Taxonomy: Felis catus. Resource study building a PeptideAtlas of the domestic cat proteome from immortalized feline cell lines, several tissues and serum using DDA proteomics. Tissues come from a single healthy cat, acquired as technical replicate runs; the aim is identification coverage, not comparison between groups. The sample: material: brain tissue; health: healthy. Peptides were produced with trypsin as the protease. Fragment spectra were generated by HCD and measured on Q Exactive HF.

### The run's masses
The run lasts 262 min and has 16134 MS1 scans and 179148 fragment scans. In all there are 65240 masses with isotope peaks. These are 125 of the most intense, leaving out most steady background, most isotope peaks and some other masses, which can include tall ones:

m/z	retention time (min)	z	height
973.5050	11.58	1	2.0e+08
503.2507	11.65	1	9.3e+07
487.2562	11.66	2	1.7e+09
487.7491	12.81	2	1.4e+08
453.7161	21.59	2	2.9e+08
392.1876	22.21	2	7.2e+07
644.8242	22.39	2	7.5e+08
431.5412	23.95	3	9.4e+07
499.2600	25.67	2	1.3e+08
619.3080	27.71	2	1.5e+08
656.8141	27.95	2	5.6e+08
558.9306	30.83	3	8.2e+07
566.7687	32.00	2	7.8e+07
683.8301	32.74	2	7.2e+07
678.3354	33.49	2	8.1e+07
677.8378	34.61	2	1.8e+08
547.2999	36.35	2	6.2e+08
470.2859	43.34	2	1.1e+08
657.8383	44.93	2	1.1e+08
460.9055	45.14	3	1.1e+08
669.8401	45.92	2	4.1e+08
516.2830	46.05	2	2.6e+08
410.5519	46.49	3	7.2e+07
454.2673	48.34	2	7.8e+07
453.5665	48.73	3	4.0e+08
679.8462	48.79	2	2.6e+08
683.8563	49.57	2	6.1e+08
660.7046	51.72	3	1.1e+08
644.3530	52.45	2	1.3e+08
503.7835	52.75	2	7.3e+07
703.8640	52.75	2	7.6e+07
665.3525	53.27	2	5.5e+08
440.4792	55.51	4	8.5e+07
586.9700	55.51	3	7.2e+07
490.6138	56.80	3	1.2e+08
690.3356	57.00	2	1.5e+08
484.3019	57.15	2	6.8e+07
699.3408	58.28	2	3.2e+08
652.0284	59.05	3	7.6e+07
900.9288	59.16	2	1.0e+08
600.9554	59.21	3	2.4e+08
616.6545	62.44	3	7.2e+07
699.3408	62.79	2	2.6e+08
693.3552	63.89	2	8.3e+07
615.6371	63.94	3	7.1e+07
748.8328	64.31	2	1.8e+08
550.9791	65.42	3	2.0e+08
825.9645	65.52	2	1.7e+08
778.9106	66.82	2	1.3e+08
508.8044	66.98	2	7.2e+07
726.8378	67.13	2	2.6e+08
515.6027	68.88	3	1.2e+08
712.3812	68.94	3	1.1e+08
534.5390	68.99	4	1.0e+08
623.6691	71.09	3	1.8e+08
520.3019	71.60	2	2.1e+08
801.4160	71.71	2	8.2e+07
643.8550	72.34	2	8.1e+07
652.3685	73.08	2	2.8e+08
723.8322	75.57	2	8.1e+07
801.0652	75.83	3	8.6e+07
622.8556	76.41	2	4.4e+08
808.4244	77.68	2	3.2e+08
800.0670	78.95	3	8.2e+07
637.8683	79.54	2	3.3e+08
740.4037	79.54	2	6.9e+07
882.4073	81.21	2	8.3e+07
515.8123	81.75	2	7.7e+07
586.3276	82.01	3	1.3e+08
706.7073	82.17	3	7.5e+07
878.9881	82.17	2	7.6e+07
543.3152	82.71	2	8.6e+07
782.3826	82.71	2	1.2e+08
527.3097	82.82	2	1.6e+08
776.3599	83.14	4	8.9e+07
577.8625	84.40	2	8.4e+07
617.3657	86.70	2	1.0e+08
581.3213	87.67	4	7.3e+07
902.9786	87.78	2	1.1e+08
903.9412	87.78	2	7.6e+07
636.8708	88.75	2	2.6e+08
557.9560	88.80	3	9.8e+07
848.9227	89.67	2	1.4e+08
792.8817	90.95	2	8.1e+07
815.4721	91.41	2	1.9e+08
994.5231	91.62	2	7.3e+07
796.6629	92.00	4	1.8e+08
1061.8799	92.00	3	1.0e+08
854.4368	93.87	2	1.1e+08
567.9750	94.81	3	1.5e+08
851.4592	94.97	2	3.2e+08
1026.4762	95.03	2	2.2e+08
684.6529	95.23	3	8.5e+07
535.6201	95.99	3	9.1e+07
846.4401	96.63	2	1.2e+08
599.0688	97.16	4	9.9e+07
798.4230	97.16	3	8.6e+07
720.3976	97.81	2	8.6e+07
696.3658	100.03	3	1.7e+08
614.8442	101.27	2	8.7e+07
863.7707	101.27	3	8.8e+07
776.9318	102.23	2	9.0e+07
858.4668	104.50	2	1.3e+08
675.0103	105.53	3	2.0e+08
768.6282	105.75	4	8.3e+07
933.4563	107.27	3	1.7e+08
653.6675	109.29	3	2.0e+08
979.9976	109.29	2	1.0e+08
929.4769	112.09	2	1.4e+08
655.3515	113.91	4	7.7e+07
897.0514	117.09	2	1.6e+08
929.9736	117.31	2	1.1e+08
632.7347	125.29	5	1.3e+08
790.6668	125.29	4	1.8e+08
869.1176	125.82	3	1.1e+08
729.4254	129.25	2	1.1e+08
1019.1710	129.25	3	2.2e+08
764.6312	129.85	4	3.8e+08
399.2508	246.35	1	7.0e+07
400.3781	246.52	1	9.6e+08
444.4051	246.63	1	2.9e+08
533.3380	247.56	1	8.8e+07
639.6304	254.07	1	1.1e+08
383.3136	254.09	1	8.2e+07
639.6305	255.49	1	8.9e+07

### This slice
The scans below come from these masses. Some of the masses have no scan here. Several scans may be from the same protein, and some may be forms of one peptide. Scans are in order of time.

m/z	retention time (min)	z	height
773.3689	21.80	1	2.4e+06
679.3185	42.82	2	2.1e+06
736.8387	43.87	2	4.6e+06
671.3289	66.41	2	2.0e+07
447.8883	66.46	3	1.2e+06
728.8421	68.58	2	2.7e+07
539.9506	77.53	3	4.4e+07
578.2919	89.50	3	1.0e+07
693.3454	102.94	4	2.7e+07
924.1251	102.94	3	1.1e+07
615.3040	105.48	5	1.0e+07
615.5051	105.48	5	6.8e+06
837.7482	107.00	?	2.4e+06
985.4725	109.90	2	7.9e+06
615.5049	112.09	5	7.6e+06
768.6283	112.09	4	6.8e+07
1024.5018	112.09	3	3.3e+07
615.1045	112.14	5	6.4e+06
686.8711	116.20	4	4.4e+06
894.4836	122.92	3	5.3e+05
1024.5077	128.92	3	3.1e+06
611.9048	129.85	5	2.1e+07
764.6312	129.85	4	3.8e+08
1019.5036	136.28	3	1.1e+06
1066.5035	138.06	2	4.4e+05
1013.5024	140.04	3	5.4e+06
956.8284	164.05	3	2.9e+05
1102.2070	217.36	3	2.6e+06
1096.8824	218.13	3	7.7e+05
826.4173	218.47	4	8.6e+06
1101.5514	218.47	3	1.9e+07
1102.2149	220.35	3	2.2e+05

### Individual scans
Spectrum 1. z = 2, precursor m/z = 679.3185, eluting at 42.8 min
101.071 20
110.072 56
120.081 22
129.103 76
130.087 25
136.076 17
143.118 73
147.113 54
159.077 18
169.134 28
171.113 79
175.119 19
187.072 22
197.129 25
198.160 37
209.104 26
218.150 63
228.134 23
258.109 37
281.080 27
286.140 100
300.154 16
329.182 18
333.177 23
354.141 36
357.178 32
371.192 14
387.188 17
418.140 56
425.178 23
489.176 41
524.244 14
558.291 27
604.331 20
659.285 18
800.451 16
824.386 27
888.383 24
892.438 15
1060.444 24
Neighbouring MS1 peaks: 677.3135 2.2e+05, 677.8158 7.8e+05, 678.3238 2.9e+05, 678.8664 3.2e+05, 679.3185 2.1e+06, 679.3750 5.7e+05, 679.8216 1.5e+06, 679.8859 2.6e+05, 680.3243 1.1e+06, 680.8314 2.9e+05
Candidate peptides:
- VADALTQAVAHM(+15.99)D 0.99
Source protein: Hemoglobin subunit alpha (HBA, P07405) (or a close relative)
Identified fragments: 101.07: imm. Q | 110.07: imm. H | 143.12: a2 | 171.11: b2 | 258.11: internal ADA | 281.08: y2 | 286.14: b3 | 300.15: internal DAL | 329.18: a4 | 354.14: y3-CH4SO | 357.18: b4 | 371.19: internal ADAL | 418.14: y3 | 425.18: y4-CH4SO | 489.18: y4 | 524.24: y5-CH4SO | 659.29: y6 | 824.39: y8-CH4SO | 888.38: y8

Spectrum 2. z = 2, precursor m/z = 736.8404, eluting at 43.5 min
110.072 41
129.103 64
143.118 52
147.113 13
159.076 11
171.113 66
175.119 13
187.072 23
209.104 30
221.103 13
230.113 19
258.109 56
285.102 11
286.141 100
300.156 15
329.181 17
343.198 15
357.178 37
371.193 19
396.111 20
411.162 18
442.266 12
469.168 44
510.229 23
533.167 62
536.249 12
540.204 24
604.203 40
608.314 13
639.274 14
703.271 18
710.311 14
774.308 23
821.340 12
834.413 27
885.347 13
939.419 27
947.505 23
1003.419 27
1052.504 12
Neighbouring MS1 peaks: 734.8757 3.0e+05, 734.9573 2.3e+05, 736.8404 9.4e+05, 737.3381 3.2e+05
Relative to scan 1, this peptide measures about 115.04 Da heavier. Recurring here: scan 1's b2, b3 and b4. Moved by the same mass: that scan's y8 to 1003.42 (y9 here).
Candidate peptides:
- VADALTQAVAHM(+15.99)DD 0.99
Source protein: Hemoglobin subunit alpha (HBA, P07405) (or a close relative)
Identified fragments: 110.07: imm. H | 143.12: a2 | 159.08: internal AD-CO | 171.11: b2 | 187.07: internal AD | 209.10: internal AH | 230.11: internal TQ | 258.11: internal ADA | 285.10: internal HM(+15.99) | 286.14: b3 | 300.16: internal DAL | 329.18: a4 | 343.20: internal LTQ | 357.18: b4 | 371.19: internal ADAL | 396.11: y3 | 469.17: y4-CH4SO | 533.17: y4 | 540.20: y5-CH4SO | 604.20: y5 | 639.27: y6-CH4SO | 703.27: y6 | 710.31: y7-CH4SO | 774.31: y7 | 885.35: y8-NH3 | 939.42: y9-CH4SO | 1003.42: y9 | 1052.50: y10-CH4SO

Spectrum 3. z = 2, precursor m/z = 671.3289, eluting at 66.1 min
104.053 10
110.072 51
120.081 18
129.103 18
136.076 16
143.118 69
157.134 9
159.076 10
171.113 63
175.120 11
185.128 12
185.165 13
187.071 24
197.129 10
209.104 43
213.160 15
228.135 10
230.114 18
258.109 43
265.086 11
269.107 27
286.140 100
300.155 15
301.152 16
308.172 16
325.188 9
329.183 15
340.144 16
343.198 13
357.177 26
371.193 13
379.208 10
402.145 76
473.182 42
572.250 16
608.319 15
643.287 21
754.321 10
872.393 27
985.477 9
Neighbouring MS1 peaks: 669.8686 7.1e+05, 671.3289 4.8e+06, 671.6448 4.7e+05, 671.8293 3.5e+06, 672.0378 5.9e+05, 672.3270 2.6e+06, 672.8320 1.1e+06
Relative to scan 1, this peptide measures about 15.98 Da lighter. Shared peaks include that scan's b2, b3 and b4. Moved by the same mass: that scan's y8 to 872.39.
Candidate peptides:
- VADALTQAVAHMD 0.99
Source protein: Hemoglobin subunit alpha (HBA, P07405) (or a close relative)
Identified fragments: 104.05: imm. M | 110.07: imm. H | 143.12: a2 | 157.13: internal AL-CO | 159.08: internal AD-CO | 171.11: b2 | 185.13: internal AL | 187.07: internal AD | 209.10: internal AH | 230.11: internal TQ | 258.11: internal ADA | 265.09: y2 | 269.11: internal HM | 286.14: b3 | 300.16: internal DAL | 301.15: internal TQA | 308.17: internal VAH | 325.19: internal LTQ-H2O | 329.18: a4 | 340.14: internal AHM | 343.20: internal LTQ | 357.18: b4 | 371.19: internal ADAL | 379.21: internal AVAH | 402.15: y3 | 473.18: y4 | 572.25: y5 | 643.29: y6 | 754.32: y7-NH3 | 872.39: y8 | 985.48: y9

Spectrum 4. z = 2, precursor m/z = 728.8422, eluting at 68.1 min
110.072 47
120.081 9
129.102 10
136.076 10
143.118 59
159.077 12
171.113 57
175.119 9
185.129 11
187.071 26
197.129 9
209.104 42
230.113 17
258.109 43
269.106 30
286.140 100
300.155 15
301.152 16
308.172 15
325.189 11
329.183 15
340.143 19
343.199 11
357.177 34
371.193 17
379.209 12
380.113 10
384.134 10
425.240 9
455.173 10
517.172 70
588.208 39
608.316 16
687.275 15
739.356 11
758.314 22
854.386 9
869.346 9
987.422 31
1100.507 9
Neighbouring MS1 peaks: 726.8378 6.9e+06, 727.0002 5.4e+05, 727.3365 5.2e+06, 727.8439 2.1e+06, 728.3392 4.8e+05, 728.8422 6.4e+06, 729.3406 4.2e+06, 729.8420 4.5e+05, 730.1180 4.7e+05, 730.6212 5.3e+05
Relative to scan 2, this peptide measures about 16.00 Da lighter. Shared peaks include scan 2's b2, b3 and b4. Moved by the same mass: that scan's y3 to 380.11, y4 to 517.17, y5 to 588.21, y6 to 687.28, y7 to 758.31.
Candidate peptides:
- VADALTQAVAHMDD 0.99
Source protein: Hemoglobin subunit alpha (HBA, P07405) (or a close relative)
Identified fragments: 110.07: imm. H | 143.12: a2 | 159.08: internal AD-CO | 171.11: b2 | 185.13: internal AL | 187.07: internal AD | 209.10: internal AH | 230.11: internal TQ | 258.11: internal ADA | 269.11: internal HM | 286.14: b3 | 300.16: internal DAL | 301.15: internal TQA | 308.17: internal VAH | 325.19: internal LTQ-H2O | 329.18: a4 | 340.14: internal AHM | 343.20: internal LTQ | 357.18: b4 | 371.19: internal ADAL | 379.21: internal AVAH | 380.11: y3 | 384.13: internal HMD | 455.17: internal AHMD | 517.17: y4 | 588.21: y5 | 687.28: y6 | 758.31: y7 | 869.35: y8-NH3 | 987.42: y9 | 1100.51: y10

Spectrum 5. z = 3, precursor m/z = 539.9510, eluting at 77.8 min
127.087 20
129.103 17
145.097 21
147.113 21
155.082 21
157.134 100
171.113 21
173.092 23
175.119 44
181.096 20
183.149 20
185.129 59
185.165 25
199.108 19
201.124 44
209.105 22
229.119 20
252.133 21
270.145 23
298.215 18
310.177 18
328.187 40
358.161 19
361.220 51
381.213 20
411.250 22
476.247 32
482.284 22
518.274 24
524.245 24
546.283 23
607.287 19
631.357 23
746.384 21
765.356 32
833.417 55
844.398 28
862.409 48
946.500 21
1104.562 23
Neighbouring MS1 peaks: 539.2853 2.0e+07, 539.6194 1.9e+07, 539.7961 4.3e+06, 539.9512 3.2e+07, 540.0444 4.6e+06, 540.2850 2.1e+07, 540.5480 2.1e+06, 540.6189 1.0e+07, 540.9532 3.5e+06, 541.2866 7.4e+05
Candidate peptides:
- LPTAMSALSDLHAYK 0.99
Source protein: Hemoglobin subunit alpha (HBA, P07405) (or a close relative)
Identified fragments: 129.10: y1-H2O | 147.11: y1 | 183.15: a2 | 252.13: internal PTA-H2O | 270.15: internal PTA | 310.18: y2 | 381.21: y3 | 518.27: y4 | 631.36: y5 | 746.38: y6 | 833.42: y7 | 946.50: y8 | 1104.56: y10

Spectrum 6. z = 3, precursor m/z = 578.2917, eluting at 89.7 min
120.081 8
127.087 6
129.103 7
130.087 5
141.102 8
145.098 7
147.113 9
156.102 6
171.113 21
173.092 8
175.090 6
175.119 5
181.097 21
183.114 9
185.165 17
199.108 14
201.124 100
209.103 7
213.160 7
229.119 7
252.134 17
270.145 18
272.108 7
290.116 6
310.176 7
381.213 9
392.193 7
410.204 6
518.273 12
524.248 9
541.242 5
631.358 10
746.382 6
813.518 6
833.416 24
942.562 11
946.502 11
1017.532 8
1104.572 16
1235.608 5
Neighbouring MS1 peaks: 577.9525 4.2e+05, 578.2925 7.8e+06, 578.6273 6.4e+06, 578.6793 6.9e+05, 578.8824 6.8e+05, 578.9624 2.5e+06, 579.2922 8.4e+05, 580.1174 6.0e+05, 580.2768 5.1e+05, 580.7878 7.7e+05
Compared with scan 5, this peptide measures about 115.02 Da heavier. The peaks in common include scan 5's y2, y3, y4, y5, y6, y7, y8 and y10.
Candidate peptides:
- DLPTAMSALSDLHAYK 0.99
Source protein: Hemoglobin subunit alpha (HBA, P07405) (or a close relative)
Identified fragments: 129.10: y1-H2O | 130.09: y1-NH3 | 145.10: internal TA-CO | 147.11: y1 | 171.11: internal PT-CO | 173.09: internal TA | 181.10: internal PT-H2O | 199.11: internal PT | 201.12: a2 | 209.10: internal HA | 229.12: b2 | 252.13: internal PTA-H2O | 270.15: internal PTA | 272.11: internal AMS-H2O | 290.12: internal AMS | 310.18: y2 | 381.21: y3 | 518.27: y4 | 631.36: y5 | 746.38: y6 | 833.42: y7 | 946.50: y8 | 1017.53: y9 | 1104.57: y10 | 1235.61: y11

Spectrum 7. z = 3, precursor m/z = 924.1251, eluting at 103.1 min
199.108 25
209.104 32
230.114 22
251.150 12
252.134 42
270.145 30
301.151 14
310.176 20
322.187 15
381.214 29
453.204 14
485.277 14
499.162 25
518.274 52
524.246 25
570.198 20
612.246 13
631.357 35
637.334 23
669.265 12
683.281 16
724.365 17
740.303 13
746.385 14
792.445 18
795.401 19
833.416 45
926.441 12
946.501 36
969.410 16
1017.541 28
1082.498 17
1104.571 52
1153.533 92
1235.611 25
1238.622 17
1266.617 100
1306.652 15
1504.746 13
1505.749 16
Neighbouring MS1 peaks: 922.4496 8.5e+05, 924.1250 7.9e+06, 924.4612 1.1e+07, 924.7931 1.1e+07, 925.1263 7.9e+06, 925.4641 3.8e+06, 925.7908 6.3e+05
Against scan 6, this peptide measures about 1037.50 Da heavier. Shared peaks include scan 6's y4, y5, y6, y7, y8, y9, y10 and y11. Shifted by that mass: scan 6's b2 to 1266.62 (b12 here).
Candidate peptides:
- ALTQAVAHMDDLPTAMSALSDLHAYK 0.99
Source protein: Hemoglobin subunit alpha (HBA, P07405) (or a close relative)
Identified fragments: 199.11: internal PT | 209.10: internal AH | 230.11: internal TQ | 251.15: internal LH | 252.13: internal PTA-H2O | 270.15: internal PTA | 301.15: internal TQA | 310.18: y2 | 322.19: internal LHA | 381.21: y3 | 485.28: b5 | 499.16: internal HMDD | 518.27: y4 | 631.36: y5 | 746.39: y6 | 792.45: b8 | 833.42: y7 | 946.50: y8 | 1017.54: y9 | 1104.57: y10 | 1153.53: b11 | 1235.61: y11 | 1238.62: a12 | 1266.62: b12 | 1306.65: y12 | 1504.75: y14 | 1505.75: y14 13C

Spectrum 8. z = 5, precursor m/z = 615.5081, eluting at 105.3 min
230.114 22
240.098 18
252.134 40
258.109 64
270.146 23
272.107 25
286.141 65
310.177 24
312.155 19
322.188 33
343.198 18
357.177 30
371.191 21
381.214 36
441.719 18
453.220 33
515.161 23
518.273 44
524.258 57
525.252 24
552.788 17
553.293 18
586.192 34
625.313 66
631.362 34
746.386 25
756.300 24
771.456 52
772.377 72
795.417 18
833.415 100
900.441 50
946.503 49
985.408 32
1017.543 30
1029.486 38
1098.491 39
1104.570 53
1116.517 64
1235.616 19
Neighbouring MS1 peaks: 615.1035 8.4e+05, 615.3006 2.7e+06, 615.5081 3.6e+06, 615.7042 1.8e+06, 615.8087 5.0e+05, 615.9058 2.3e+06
Candidate peptides:
- VADALTQAVAHM(+15.99)DDLPTAMSALSDLHAYK selected as M+2 0.75
- VADALTQAVAHMDDLPTAM(+15.99)SALSDLHAYK selected as M+2 0.10
- other 0.15
Source protein: Hemoglobin subunit alpha (HBA, P07405) (or a close relative)
Identified fragments for the leading candidate: 252.13: internal PTA-H2O | 258.11: internal ADA | 270.15: internal PTA | 286.14: b3 | 310.18: y2 | 322.19: internal LHA | 343.20: internal LTQ | 357.18: b4 | 371.19: internal ADAL | 381.21: y3 | 518.27: y4 | 552.79: y10++ | 553.29: b6-H2O | 631.36: y5 | 746.39: y6 | 833.42: y7 | 946.50: y8 | 1017.54: y9 | 1104.57: y10 | 1235.62: y11

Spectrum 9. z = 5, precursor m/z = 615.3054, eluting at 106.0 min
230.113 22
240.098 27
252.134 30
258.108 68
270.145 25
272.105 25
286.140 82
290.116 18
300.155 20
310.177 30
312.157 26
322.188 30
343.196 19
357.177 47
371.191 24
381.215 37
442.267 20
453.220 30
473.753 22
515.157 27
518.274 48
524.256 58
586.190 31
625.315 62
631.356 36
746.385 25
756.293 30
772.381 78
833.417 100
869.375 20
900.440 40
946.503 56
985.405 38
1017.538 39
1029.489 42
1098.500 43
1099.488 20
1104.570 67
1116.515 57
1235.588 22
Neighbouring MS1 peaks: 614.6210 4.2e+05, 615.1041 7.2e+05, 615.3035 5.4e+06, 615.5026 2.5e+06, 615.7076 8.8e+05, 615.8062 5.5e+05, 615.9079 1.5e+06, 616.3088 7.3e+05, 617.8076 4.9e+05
Candidate peptides:
- VADALTQAVAHM(+15.99)DDLPTAMSALSDLHAYK selected as M+1 0.50
- VADALTQAVAHMDDLPTAM(+15.99)SALSDLHAYK selected as M+1 0.35
- other 0.15
Source protein: Hemoglobin subunit alpha (HBA, P07405) (or a close relative)
Identified fragments for the leading candidate: 252.13: internal PTA-H2O | 258.11: internal ADA | 270.15: internal PTA | 272.11: internal AMS-H2O | 286.14: b3 | 290.12: internal AMS | 300.16: internal DAL | 310.18: y2 | 322.19: internal LHA | 343.20: internal LTQ | 357.18: b4 | 371.19: internal ADAL | 381.22: y3 | 473.75: y8++ | 515.16: internal HM(+15.99)DD | 518.27: y4 | 631.36: y5 | 746.39: y6 | 833.42: y7 | 946.50: y8 | 1017.54: y9 | 1104.57: y10

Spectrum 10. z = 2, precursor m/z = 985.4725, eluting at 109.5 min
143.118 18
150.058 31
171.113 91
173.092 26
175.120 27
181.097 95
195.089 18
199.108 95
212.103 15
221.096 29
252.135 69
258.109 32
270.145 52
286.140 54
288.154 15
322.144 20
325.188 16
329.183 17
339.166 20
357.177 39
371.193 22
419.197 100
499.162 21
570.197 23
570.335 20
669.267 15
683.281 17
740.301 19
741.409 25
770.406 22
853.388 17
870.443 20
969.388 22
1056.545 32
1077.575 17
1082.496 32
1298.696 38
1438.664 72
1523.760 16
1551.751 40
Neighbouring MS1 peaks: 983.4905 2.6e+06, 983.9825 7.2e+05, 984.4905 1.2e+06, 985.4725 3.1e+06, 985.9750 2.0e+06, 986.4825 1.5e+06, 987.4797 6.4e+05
Relative to scan 4, the neutral mass is about 513.26 Da heavier. Shared peaks include that scan's b2, b3 and b4.
Candidate peptides:
- VADALTQAVAHMDDLPTAM 0.99
Source protein: Hemoglobin subunit alpha (HBA, P07405) (or a close relative)
Identified fragments: 143.12: a2 | 150.06: y1 | 171.11: b2 | 173.09: internal TA | 181.10: internal PT-H2O | 199.11: internal PT | 221.10: y2 | 252.14: internal PTA-H2O | 258.11: internal ADA | 270.15: internal PTA | 286.14: b3 | 322.14: y3 | 329.18: a4 | 339.17: b4-H2O | 357.18: b4 | 371.19: internal ADAL | 419.20: y4 | 499.16: internal HMDD | 770.41: b8 | 1077.58: b11 | 1438.66: b14 | 1523.76: a15 | 1551.75: b15

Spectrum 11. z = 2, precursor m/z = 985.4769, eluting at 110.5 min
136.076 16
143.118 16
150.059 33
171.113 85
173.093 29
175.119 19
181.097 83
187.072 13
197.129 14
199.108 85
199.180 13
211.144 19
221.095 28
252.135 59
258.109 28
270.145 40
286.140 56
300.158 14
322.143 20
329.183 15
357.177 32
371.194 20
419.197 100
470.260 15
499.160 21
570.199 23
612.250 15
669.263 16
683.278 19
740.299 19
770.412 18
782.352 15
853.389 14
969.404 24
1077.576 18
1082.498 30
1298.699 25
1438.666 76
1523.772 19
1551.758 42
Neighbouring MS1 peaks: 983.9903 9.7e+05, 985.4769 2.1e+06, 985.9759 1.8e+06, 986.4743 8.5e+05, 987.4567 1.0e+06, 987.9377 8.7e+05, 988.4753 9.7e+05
Same precursor as scan 10. Shared peaks include that scan's b8, b11, b14, b15, y1, y2, y3 and y4.
Candidate peptides:
- VADALTQAVAHMDDLPTAM 0.99
Source protein: Hemoglobin subunit alpha (HBA, P07405) (or a close relative)
Identified fragments: 143.12: a2 | 150.06: y1 | 171.11: b2 | 173.09: internal TA | 181.10: internal PT-H2O | 187.07: internal AD | 199.11: internal PT | 211.14: internal LP | 221.10: y2 | 252.14: internal PTA-H2O | 258.11: internal ADA | 270.15: internal PTA | 286.14: b3 | 300.16: internal DAL | 322.14: y3 | 329.18: a4 | 357.18: b4 | 371.19: internal ADAL | 419.20: y4 | 470.26: b5 | 499.16: internal HMDD | 770.41: b8 | 1077.58: b11 | 1438.67: b14 | 1551.76: b15

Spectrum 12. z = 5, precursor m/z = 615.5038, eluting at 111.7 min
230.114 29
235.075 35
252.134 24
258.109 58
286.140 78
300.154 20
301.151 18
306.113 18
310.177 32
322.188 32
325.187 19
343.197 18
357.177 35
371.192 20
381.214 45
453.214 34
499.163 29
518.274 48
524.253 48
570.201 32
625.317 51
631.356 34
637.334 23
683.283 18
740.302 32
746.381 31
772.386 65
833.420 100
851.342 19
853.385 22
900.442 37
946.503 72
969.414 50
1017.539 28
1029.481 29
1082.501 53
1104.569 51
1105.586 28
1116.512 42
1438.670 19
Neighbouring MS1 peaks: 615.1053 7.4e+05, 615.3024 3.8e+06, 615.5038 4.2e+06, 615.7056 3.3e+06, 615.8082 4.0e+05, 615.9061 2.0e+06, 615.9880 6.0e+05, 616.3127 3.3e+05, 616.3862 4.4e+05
Candidate peptides:
- VADALTQAVAHMDDLPTAM(+15.99)SALSDLHAYK selected as M+2 0.70
- VADALTQAVAHM(+15.99)DDLPTAMSALSDLHAYK selected as M+2 0.15
- other 0.15
Source protein: Hemoglobin subunit alpha (HBA, P07405) (or a close relative)
Identified fragments for the leading candidate: 258.11: internal ADA | 286.14: b3 | 300.15: internal DAL | 301.15: internal TQA | 306.11: internal AM(+15.99)S | 310.18: y2 | 322.19: internal LHA | 325.19: internal LTQ-H2O | 343.20: internal LTQ | 357.18: b4 | 371.19: internal ADAL | 381.21: y3 | 499.16: internal HMDD | 518.27: y4 | 631.36: y5 | 746.38: y6 | 833.42: y7 | 946.50: y8 | 1017.54: y9 | 1104.57: y10 | 1438.67: b14

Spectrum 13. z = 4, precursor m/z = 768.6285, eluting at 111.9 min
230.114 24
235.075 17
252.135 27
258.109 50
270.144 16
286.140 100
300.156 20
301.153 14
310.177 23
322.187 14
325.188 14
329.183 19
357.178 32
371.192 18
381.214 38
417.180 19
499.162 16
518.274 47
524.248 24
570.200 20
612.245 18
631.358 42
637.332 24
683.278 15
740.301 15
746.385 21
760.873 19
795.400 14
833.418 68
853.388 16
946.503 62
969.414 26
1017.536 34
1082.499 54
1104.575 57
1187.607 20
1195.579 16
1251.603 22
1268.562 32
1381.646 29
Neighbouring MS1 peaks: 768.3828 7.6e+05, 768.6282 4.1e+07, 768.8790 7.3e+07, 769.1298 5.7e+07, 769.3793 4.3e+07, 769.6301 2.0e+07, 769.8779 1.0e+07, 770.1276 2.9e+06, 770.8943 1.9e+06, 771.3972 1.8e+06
Relative to scan 7, the neutral mass is about 301.13 Da heavier. Shared peaks include scan 7's y3, y4, y5, y6, y7, y8, y9 and y10.
Candidate peptides:
- VADALTQAVAHMDDLPTAM(+15.99)SALSDLHAYK 0.90
Source protein: Hemoglobin subunit alpha (HBA, P07405) (or a close relative)
Identified fragments: 230.11: internal TQ | 235.08: internal M(+15.99)S | 252.14: internal PTA-H2O | 258.11: internal ADA | 270.14: internal PTA | 286.14: b3 | 300.16: internal DAL | 301.15: internal TQA | 310.18: y2 | 322.19: internal LHA | 329.18: a4 | 357.18: b4 | 371.19: internal ADAL | 381.21: y3 | 417.18: internal PTAM(+15.99) | 499.16: internal HMDD | 518.27: y4 | 631.36: y5 | 746.39: y6 | 760.87: y14++ | 833.42: y7 | 946.50: y8 | 1017.54: y9 | 1104.58: y10 | 1187.61: y11-CH4SO | 1251.60: y11

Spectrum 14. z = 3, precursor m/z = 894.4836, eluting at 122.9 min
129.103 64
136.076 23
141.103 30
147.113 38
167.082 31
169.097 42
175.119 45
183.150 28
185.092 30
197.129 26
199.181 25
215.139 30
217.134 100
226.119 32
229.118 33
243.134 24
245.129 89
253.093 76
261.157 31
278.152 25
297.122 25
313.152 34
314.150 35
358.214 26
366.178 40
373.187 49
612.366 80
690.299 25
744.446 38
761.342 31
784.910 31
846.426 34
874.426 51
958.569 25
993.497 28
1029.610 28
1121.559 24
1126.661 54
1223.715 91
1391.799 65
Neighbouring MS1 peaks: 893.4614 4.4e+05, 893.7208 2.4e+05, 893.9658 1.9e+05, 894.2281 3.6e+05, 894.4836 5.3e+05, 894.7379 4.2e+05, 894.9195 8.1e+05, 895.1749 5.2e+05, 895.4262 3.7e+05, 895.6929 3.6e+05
Candidate peptides:
- QVPGIKFSIRPQQPYNDLPPGSSR 0.45
- other 0.55
Source protein: Carbohydrate sulfotransferase (CHST8, A0ABI7WZF0), if the peptide is right
Identified fragments: 136.08: imm. Y | 175.12: y1 | 245.13: y2-NH3 | 612.37: b11++ | 1126.66: b10 | 1223.72: b11

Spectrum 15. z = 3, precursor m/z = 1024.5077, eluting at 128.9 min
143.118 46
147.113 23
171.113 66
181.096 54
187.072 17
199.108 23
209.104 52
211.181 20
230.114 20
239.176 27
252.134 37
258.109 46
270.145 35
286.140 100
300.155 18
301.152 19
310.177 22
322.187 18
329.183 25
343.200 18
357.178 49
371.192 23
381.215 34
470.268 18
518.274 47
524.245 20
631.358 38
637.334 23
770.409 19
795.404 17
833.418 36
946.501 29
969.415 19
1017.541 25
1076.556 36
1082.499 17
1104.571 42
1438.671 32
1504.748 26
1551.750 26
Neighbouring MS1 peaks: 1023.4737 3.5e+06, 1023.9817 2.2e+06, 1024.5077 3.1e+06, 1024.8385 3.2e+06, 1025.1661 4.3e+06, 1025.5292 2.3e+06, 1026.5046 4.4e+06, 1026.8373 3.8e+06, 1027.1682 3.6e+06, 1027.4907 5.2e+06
Same neutral mass as scan 13, at another charge, but 17 min later. The peaks in common include that scan's y2, y3, y4, y5, y7, y8, y9 and y10.
Candidate peptides:
- VADALTQAVAHMDDLPTAM(+15.99)SALSDLHAYK 0.80
- VADALTQAVAHM(+15.99)DDLPTAMSALSDLHAYK 0.20
Source protein: Hemoglobin subunit alpha (HBA, P07405) (or a close relative)
Identified fragments for the leading candidate: 143.12: a2 | 147.11: y1 | 171.11: b2 | 181.10: internal PT-H2O | 187.07: internal AD | 199.11: internal PT | 209.10: internal AH | 230.11: internal TQ | 252.13: internal PTA-H2O | 258.11: internal ADA | 270.15: internal PTA | 286.14: b3 | 300.16: internal DAL | 301.15: internal TQA | 310.18: y2 | 322.19: internal LHA | 329.18: a4 | 343.20: internal LTQ | 357.18: b4 | 371.19: internal ADAL | 381.22: y3 | 518.27: y4 | 631.36: y5 | 770.41: b8 | 833.42: y7 | 946.50: y8 | 1017.54: y9 | 1104.57: y10 | 1438.67: b14 | 1551.75: b15

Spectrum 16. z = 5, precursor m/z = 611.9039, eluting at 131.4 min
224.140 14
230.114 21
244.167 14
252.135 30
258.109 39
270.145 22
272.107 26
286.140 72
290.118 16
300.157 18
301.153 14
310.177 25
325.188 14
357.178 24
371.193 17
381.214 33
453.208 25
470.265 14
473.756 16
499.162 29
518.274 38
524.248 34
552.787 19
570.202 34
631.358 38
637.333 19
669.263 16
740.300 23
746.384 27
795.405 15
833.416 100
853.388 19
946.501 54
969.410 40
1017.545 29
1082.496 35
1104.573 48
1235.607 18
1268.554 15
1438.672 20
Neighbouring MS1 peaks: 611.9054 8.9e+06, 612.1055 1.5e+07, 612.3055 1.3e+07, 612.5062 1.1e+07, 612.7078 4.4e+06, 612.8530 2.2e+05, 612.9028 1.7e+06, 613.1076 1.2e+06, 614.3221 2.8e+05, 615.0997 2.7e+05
Relative to scan 13, this peptide measures about 16.00 Da lighter. Recurring here: that scan's y3, y4, y5, y6, y7, y8, y9 and y10. Shifted by that mass: that scan's y11 to 1235.61.
Candidate peptides:
- VADALTQAVAHMDDLPTAMSALSDLHAYK 0.99
Source protein: Hemoglobin subunit alpha (HBA, P07405) (or a close relative)
Identified fragments: 230.11: internal TQ | 252.14: internal PTA-H2O | 258.11: internal ADA | 270.15: internal PTA | 272.11: internal AMS-H2O | 286.14: b3 | 290.12: internal AMS | 300.16: internal DAL | 301.15: internal TQA | 310.18: y2 | 357.18: b4 | 371.19: internal ADAL | 381.21: y3 | 453.21: internal SDLH | 470.27: b5 | 473.76: y8++ | 499.16: internal HMDD | 518.27: y4 | 552.79: y10++ | 631.36: y5 | 746.38: y6 | 833.42: y7 | 946.50: y8 | 1017.55: y9 | 1104.57: y10 | 1235.61: y11 | 1438.67: b14

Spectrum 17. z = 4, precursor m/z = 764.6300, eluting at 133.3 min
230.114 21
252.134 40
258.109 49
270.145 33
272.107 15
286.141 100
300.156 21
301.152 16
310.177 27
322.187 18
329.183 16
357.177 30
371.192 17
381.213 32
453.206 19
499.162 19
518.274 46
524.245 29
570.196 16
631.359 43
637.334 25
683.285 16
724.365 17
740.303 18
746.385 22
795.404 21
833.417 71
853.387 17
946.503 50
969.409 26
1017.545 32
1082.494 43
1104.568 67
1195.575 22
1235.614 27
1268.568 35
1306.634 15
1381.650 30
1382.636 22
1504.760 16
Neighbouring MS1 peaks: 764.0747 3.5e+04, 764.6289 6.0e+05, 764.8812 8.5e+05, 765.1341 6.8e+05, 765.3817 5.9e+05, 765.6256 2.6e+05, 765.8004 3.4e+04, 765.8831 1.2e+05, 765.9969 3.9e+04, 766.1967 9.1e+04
The same neutral mass as scan 16, in a different charge state, but 2 min later. The peaks in common include scan 16's y4, y5, y6, y7, y8, y9, y10 and y11.
Candidate peptides:
- VADALTQAVAHMDDLPTAMSALSDLHAYK 0.99
Source protein: Hemoglobin subunit alpha (HBA, P07405) (or a close relative)
Identified fragments: 230.11: internal TQ | 252.13: internal PTA-H2O | 258.11: internal ADA | 270.15: internal PTA | 286.14: b3 | 300.16: internal DAL | 301.15: internal TQA | 310.18: y2 | 322.19: internal LHA | 329.18: a4 | 357.18: b4 | 371.19: internal ADAL | 381.21: y3 | 499.16: internal HMDD | 518.27: y4 | 631.36: y5 | 746.39: y6 | 833.42: y7 | 946.50: y8 | 1017.55: y9 | 1104.57: y10 | 1235.61: y11 | 1504.76: y14

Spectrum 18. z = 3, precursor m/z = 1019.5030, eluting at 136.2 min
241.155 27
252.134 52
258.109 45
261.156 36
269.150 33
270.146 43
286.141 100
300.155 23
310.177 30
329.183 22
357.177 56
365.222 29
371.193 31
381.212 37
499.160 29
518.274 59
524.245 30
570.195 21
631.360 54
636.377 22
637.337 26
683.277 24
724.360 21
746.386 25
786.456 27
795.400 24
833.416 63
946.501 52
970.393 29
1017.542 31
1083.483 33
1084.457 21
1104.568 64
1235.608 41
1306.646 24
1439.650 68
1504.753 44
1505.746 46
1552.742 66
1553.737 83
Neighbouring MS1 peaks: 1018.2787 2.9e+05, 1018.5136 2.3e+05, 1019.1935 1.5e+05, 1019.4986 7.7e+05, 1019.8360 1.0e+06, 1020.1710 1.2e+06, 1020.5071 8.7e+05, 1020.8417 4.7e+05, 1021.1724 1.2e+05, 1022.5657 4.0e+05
Against scan 17, this peptide measures about 1.00 Da heavier. Recurring here: that scan's y5, y6, y7, y8, y9, y10, y11 and y14.
Candidate peptides:
- VADALTQ(+0.98)AVAHMDDLPTAMSALSDLHAYK 0.75
- VADALTQAVAHMDDLPTAMSALSDLHAYK selected as M+1 0.10
Source protein: Hemoglobin subunit alpha (HBA, P07405) (or a close relative)
Identified fragments for the leading candidate: 252.13: internal PTA-H2O | 258.11: internal ADA | 270.15: internal PTA | 286.14: b3 | 300.16: internal DAL | 310.18: y2 | 329.18: a4 | 357.18: b4 | 371.19: internal ADAL | 381.21: y3 | 499.16: internal HMDD | 518.27: y4 | 631.36: y5 | 746.39: y6 | 833.42: y7 | 946.50: y8 | 1017.54: y9 | 1104.57: y10 | 1235.61: y11 | 1306.65: y12 | 1439.65: b14 | 1504.75: y14 | 1505.75: y14 13C | 1552.74: b15 | 1553.74: b15 13C

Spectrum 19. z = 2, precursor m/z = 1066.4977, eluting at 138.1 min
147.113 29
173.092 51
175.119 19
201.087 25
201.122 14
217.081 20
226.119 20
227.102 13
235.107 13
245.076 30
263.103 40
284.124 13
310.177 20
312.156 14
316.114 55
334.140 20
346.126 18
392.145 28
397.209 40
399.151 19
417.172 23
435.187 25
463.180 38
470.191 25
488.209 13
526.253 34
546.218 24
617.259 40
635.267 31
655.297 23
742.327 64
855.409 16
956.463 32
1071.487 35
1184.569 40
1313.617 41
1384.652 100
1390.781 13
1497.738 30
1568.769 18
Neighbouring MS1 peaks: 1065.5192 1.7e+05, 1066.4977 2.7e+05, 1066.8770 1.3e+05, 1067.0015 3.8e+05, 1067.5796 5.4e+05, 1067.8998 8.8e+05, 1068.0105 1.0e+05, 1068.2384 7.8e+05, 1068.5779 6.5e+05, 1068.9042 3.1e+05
Candidate peptides:
- TAFDEAIAELDTLSEESYK 0.99
Source protein: 14-3-3 domain-containing protein (YWHAZ, A0ABI7YZZ8)
Identified fragments: 147.11: y1 | 173.09: b2 | 201.09: internal EA | 217.08: internal DT | 235.11: internal FD-CO | 245.08: internal DE | 263.10: internal FD | 310.18: y2 | 316.11: internal DEA | 334.14: internal AFD | 346.13: internal SEE | 392.15: internal FDE | 397.21: y3 | 435.19: b4 | 463.18: internal AFDE | 526.25: y4 | 546.22: b5-H2O | 617.26: b6-H2O | 635.27: b6 | 655.30: y5 | 742.33: y6 | 855.41: y7 | 956.46: y8 | 1071.49: y9 | 1184.57: y10 | 1313.62: y11 | 1384.65: y12 | 1497.74: y13 | 1568.77: y14

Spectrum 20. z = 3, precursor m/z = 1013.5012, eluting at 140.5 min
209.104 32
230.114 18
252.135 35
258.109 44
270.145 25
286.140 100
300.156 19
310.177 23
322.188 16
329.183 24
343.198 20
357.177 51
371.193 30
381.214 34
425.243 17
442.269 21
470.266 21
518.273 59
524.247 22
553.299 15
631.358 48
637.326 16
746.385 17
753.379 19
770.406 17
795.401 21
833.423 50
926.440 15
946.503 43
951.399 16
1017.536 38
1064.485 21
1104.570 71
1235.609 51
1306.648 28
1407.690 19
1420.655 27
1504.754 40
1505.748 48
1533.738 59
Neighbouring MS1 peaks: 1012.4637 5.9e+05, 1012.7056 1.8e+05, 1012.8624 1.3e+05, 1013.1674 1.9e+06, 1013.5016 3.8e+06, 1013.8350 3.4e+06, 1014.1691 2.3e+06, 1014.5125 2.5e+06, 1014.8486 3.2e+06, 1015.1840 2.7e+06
Candidate peptides:
- VADALTQ(-17.03)AVAHMDDLPTAMSALSDLHAYK 0.25
- other 0.75
Source protein: Hemoglobin subunit alpha (HBA, P07405) (or a close relative), if the peptide is right
Identified fragments: 209.10: internal AH | 252.14: internal PTA-H2O | 258.11: internal ADA | 270.15: internal PTA | 286.14: b3 | 300.16: internal DAL | 310.18: y2 | 322.19: internal LHA | 329.18: a4 | 357.18: b4 | 371.19: internal ADAL | 381.21: y3 | 442.27: a5 | 470.27: b5 | 518.27: y4 | 553.30: b6-H2O | 631.36: y5 | 746.39: y6 | 753.38: b8 | 833.42: y7 | 946.50: y8 | 1017.54: y9 | 1104.57: y10 | 1235.61: y11 | 1306.65: y12 | 1407.69: y13 | 1504.75: y14 | 1505.75: y14 13C

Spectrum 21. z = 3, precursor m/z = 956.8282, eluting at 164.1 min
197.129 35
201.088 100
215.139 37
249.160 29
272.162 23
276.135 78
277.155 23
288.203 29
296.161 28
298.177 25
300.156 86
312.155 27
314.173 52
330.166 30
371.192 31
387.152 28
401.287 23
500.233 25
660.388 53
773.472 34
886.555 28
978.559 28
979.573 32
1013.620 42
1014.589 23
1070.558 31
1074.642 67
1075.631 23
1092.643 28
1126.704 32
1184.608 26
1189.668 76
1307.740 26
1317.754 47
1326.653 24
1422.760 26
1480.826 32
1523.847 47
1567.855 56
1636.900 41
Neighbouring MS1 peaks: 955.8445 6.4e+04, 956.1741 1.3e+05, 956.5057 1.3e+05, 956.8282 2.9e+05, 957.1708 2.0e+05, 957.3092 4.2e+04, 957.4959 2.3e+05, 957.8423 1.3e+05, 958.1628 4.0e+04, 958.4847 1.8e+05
Candidate peptides:
- EAIAELDTLSEESYKDSTLIMQLLR 0.99
Source protein: 14-3-3 domain-containing protein (YWHAZ, A0ABI7YZZ8)
Identified fragments: 197.13: internal TL-H2O | 201.09: b2 | 215.14: internal TL | 288.20: y2 | 296.16: b3-H2O | 312.16: internal LDT-H2O | 314.17: b3 | 330.17: internal LDT | 401.29: y3 | 660.39: y5 | 773.47: y6 | 886.56: y7 | 1074.64: y9 | 1189.67: y10 | 1317.75: y11 | 1480.83: y12 | 1567.86: y13

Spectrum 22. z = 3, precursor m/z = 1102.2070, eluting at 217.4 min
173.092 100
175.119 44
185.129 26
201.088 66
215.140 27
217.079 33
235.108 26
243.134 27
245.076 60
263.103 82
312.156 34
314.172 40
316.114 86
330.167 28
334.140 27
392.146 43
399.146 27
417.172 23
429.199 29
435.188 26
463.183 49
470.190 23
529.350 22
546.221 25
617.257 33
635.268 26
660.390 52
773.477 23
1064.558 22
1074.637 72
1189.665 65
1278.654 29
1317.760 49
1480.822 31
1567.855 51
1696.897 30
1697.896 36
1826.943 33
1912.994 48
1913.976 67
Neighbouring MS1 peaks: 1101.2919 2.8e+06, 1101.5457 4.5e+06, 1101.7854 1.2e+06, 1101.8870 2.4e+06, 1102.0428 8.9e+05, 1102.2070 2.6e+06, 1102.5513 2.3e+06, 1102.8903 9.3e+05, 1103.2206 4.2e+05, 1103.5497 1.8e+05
Against scan 19, this peptide measures about 1172.62 Da heavier. Recurring here: scan 19's b2, b4 and b6.
Candidate peptides:
- TAFDEAIAELDTLSEESYKDSTLVM(+15.99)QLLR 0.60
- other 0.40
Source protein: a variant or close relative of 14-3-3 domain-containing protein (YWHAZ, A0ABI7YZZ8), if the peptide is right
Identified fragments: 173.09: b2 | 175.12: y1 | 435.19: b4 | 529.35: y4 | 546.22: b5-H2O | 617.26: b6-H2O | 635.27: b6

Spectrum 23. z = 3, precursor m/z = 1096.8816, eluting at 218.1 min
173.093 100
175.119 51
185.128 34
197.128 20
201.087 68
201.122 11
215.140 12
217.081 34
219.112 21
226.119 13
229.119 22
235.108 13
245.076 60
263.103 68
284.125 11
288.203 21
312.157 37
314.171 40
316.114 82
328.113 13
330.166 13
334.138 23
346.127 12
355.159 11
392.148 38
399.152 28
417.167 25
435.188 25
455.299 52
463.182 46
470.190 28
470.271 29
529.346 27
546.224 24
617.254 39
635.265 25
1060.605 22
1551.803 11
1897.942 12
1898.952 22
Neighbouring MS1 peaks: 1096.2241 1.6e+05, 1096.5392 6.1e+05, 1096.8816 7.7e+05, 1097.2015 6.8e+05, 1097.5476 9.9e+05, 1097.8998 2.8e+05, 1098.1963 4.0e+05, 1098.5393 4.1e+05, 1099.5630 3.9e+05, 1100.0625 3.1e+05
Against scan 19, the neutral mass is about 1156.64 Da heavier. Shared peaks include scan 19's b2, b4 and b6. Shifted by that mass: scan 19's y6 to 1898.95 (y16 here).
Candidate peptides:
- TAFDEAIAELDTLSEESYKDSTLVMQLLR 0.90
Source protein: a variant or close relative of 14-3-3 domain-containing protein (YWHAZ, A0ABI7YZZ8)
Identified fragments: 173.09: b2 | 175.12: y1 | 288.20: y2 | 312.16: internal LDT-H2O | 314.17: internal EAI | 316.11: internal DEA | 328.11: internal SEE-H2O | 330.17: internal LDT | 334.14: internal AFD | 346.13: internal SEE | 392.15: internal FDE | 435.19: b4 | 463.18: internal AFDE | 529.35: y4 | 546.22: b5-H2O | 617.25: b6-H2O | 635.27: b6 | 1898.95: y16

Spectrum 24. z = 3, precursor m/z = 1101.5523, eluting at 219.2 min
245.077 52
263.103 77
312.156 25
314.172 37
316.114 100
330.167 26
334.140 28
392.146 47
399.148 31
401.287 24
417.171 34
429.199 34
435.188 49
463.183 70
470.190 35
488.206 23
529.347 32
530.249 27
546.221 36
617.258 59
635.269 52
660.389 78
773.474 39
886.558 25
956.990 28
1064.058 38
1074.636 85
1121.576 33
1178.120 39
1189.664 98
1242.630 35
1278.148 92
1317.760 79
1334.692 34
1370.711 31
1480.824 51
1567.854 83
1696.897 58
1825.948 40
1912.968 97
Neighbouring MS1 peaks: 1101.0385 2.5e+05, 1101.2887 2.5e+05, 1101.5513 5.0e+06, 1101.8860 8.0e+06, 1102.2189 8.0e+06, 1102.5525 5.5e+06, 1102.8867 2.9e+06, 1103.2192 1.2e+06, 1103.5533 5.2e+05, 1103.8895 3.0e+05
Against scan 21, this peptide measures about 434.17 Da heavier. Shared peaks include scan 21's y5, y6, y7, y9, y10, y11, y12 and y13. Moved by the same mass: that scan's b2 to 635.27 (b6 here).
Candidate peptides:
- TAFDEAIAELDTLSEESYKDSTLIMQLLR 0.99
Source protein: 14-3-3 domain-containing protein (YWHAZ, A0ABI7YZZ8)
Identified fragments: 245.08: internal DE | 263.10: internal FD | 312.16: internal LDT-H2O | 314.17: internal EAI | 316.11: internal DEA | 330.17: internal LDT | 334.14: internal AFD | 392.15: internal FDE | 401.29: y3 | 429.20: internal DEAI | 435.19: b4 | 463.18: internal AFDE | 529.35: y4 | 546.22: b5-H2O | 617.26: b6-H2O | 635.27: b6 | 660.39: y5 | 773.47: y6 | 886.56: y7 | 956.99: y16++ | 1064.06: y18++ | 1074.64: y9 | 1121.58: y19++ | 1178.12: y20++ | 1189.66: y10 | 1242.63: y21++ | 1278.15: y22++ | 1317.76: y11 | 1334.69: y23++ | 1480.82: y12 | 1567.85: y13 | 1696.90: y14 | 1825.95: y15 | 1912.97: y16

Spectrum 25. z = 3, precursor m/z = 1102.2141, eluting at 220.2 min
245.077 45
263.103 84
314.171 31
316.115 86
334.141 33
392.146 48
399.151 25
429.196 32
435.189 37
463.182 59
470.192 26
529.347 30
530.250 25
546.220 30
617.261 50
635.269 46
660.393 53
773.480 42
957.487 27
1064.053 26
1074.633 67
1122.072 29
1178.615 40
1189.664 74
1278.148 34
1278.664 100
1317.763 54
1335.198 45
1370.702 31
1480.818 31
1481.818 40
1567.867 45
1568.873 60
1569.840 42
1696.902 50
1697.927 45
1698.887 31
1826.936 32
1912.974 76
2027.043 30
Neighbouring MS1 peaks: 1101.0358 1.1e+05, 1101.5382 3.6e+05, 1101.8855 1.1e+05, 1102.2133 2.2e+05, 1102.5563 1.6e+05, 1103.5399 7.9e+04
Relative to scan 23, the neutral mass is about 16.00 Da heavier. Shared peaks include scan 23's b4, b6 and y4.
Candidate peptides:
- TAFDEAIAELDTLSEESYKDSTLVM(+15.99)QLLR 0.60
- other 0.40
Source protein: a variant or close relative of 14-3-3 domain-containing protein (YWHAZ, A0ABI7YZZ8), if the peptide is right
Identified fragments: 435.19: b4 | 529.35: y4 | 546.22: b5-H2O | 617.26: b6-H2O | 635.27: b6 | 1569.84: y13 | 1698.89: y14

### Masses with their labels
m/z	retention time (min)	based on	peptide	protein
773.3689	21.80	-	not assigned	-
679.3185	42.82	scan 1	VADALTQAVAHM(+15.99)D	HBA (or a close relative)
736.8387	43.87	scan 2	VADALTQAVAHM(+15.99)DD	HBA (or a close relative)
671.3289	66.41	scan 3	VADALTQAVAHMD	HBA (or a close relative)
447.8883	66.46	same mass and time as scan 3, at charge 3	VADALTQAVAHMD	HBA (or a close relative)
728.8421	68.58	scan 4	VADALTQAVAHMDD	HBA (or a close relative)
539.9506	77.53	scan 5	LPTAMSALSDLHAYK	HBA (or a close relative)
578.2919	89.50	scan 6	DLPTAMSALSDLHAYK	HBA (or a close relative)
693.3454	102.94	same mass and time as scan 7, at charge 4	ALTQAVAHMDDLPTAMSALSDLHAYK	HBA (or a close relative)
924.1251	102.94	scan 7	ALTQAVAHMDDLPTAMSALSDLHAYK	HBA (or a close relative)
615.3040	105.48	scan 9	VADALTQAVAHM(+15.99)DDLPTAMSALSDLHAYK selected as M+1 (site uncertain)	HBA (or a close relative)
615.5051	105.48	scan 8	VADALTQAVAHM(+15.99)DDLPTAMSALSDLHAYK selected as M+2 (site uncertain)	HBA (or a close relative)
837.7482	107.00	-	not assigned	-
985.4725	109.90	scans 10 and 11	VADALTQAVAHMDDLPTAM	HBA (or a close relative)
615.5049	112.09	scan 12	VADALTQAVAHMDDLPTAM(+15.99)SALSDLHAYK selected as M+2 (site uncertain)	HBA (or a close relative)
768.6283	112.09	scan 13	VADALTQAVAHMDDLPTAM(+15.99)SALSDLHAYK	HBA (or a close relative)
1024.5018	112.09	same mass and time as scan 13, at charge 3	VADALTQAVAHMDDLPTAM(+15.99)SALSDLHAYK	HBA (or a close relative)
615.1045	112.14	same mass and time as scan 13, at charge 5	VADALTQAVAHMDDLPTAM(+15.99)SALSDLHAYK	HBA (or a close relative)
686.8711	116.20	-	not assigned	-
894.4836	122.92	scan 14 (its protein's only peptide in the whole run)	QVPGIKFSIRPQQPYNDLPPGSSR (only a guess)	CHST8, if the peptide is right (rests on one peptide)
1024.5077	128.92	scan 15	VADALTQAVAHMDDLPTAM(+15.99)SALSDLHAYK (site uncertain)	HBA (or a close relative)
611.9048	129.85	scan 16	VADALTQAVAHMDDLPTAMSALSDLHAYK	HBA (or a close relative)
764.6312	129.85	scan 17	VADALTQAVAHMDDLPTAMSALSDLHAYK	HBA (or a close relative)
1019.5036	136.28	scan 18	VADALTQ(+0.98)AVAHMDDLPTAMSALSDLHAYK (uncertain)	HBA (or a close relative)
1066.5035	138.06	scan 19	TAFDEAIAELDTLSEESYK	YWHAZ
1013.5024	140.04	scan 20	VADALTQ(-17.03)AVAHMDDLPTAMSALSDLHAYK (only a guess)	HBA (or a close relative), if the peptide is right
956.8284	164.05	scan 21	EAIAELDTLSEESYKDSTLIMQLLR	YWHAZ
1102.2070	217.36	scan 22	TAFDEAIAELDTLSEESYKDSTLVM(+15.99)QLLR (uncertain)	a variant or close relative of YWHAZ, if the peptide is right
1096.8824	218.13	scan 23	TAFDEAIAELDTLSEESYKDSTLVMQLLR	a variant or close relative of YWHAZ
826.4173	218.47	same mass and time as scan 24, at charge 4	TAFDEAIAELDTLSEESYKDSTLIMQLLR	YWHAZ
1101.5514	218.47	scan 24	TAFDEAIAELDTLSEESYKDSTLIMQLLR	YWHAZ
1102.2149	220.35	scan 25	TAFDEAIAELDTLSEESYKDSTLVM(+15.99)QLLR (uncertain)	a variant or close relative of YWHAZ, if the peptide is right

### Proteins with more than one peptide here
- Scans 1, 2, 3, 4, 5, 6, 7, 8, 9, 10, 11, 12, 13, 15, 16, 17 and 18: 7 peptides of Hemoglobin subunit alpha (HBA, P07405). These scans cover residues 62-90 of its 141 residues. Scan 20 may belong here too.
- Scans 19, 21, 23 and 24: 4 peptides of 14-3-3 domain-containing protein (YWHAZ, A0ABI7YZZ8) or of its close relatives. Scans 22 and 25 may belong here too.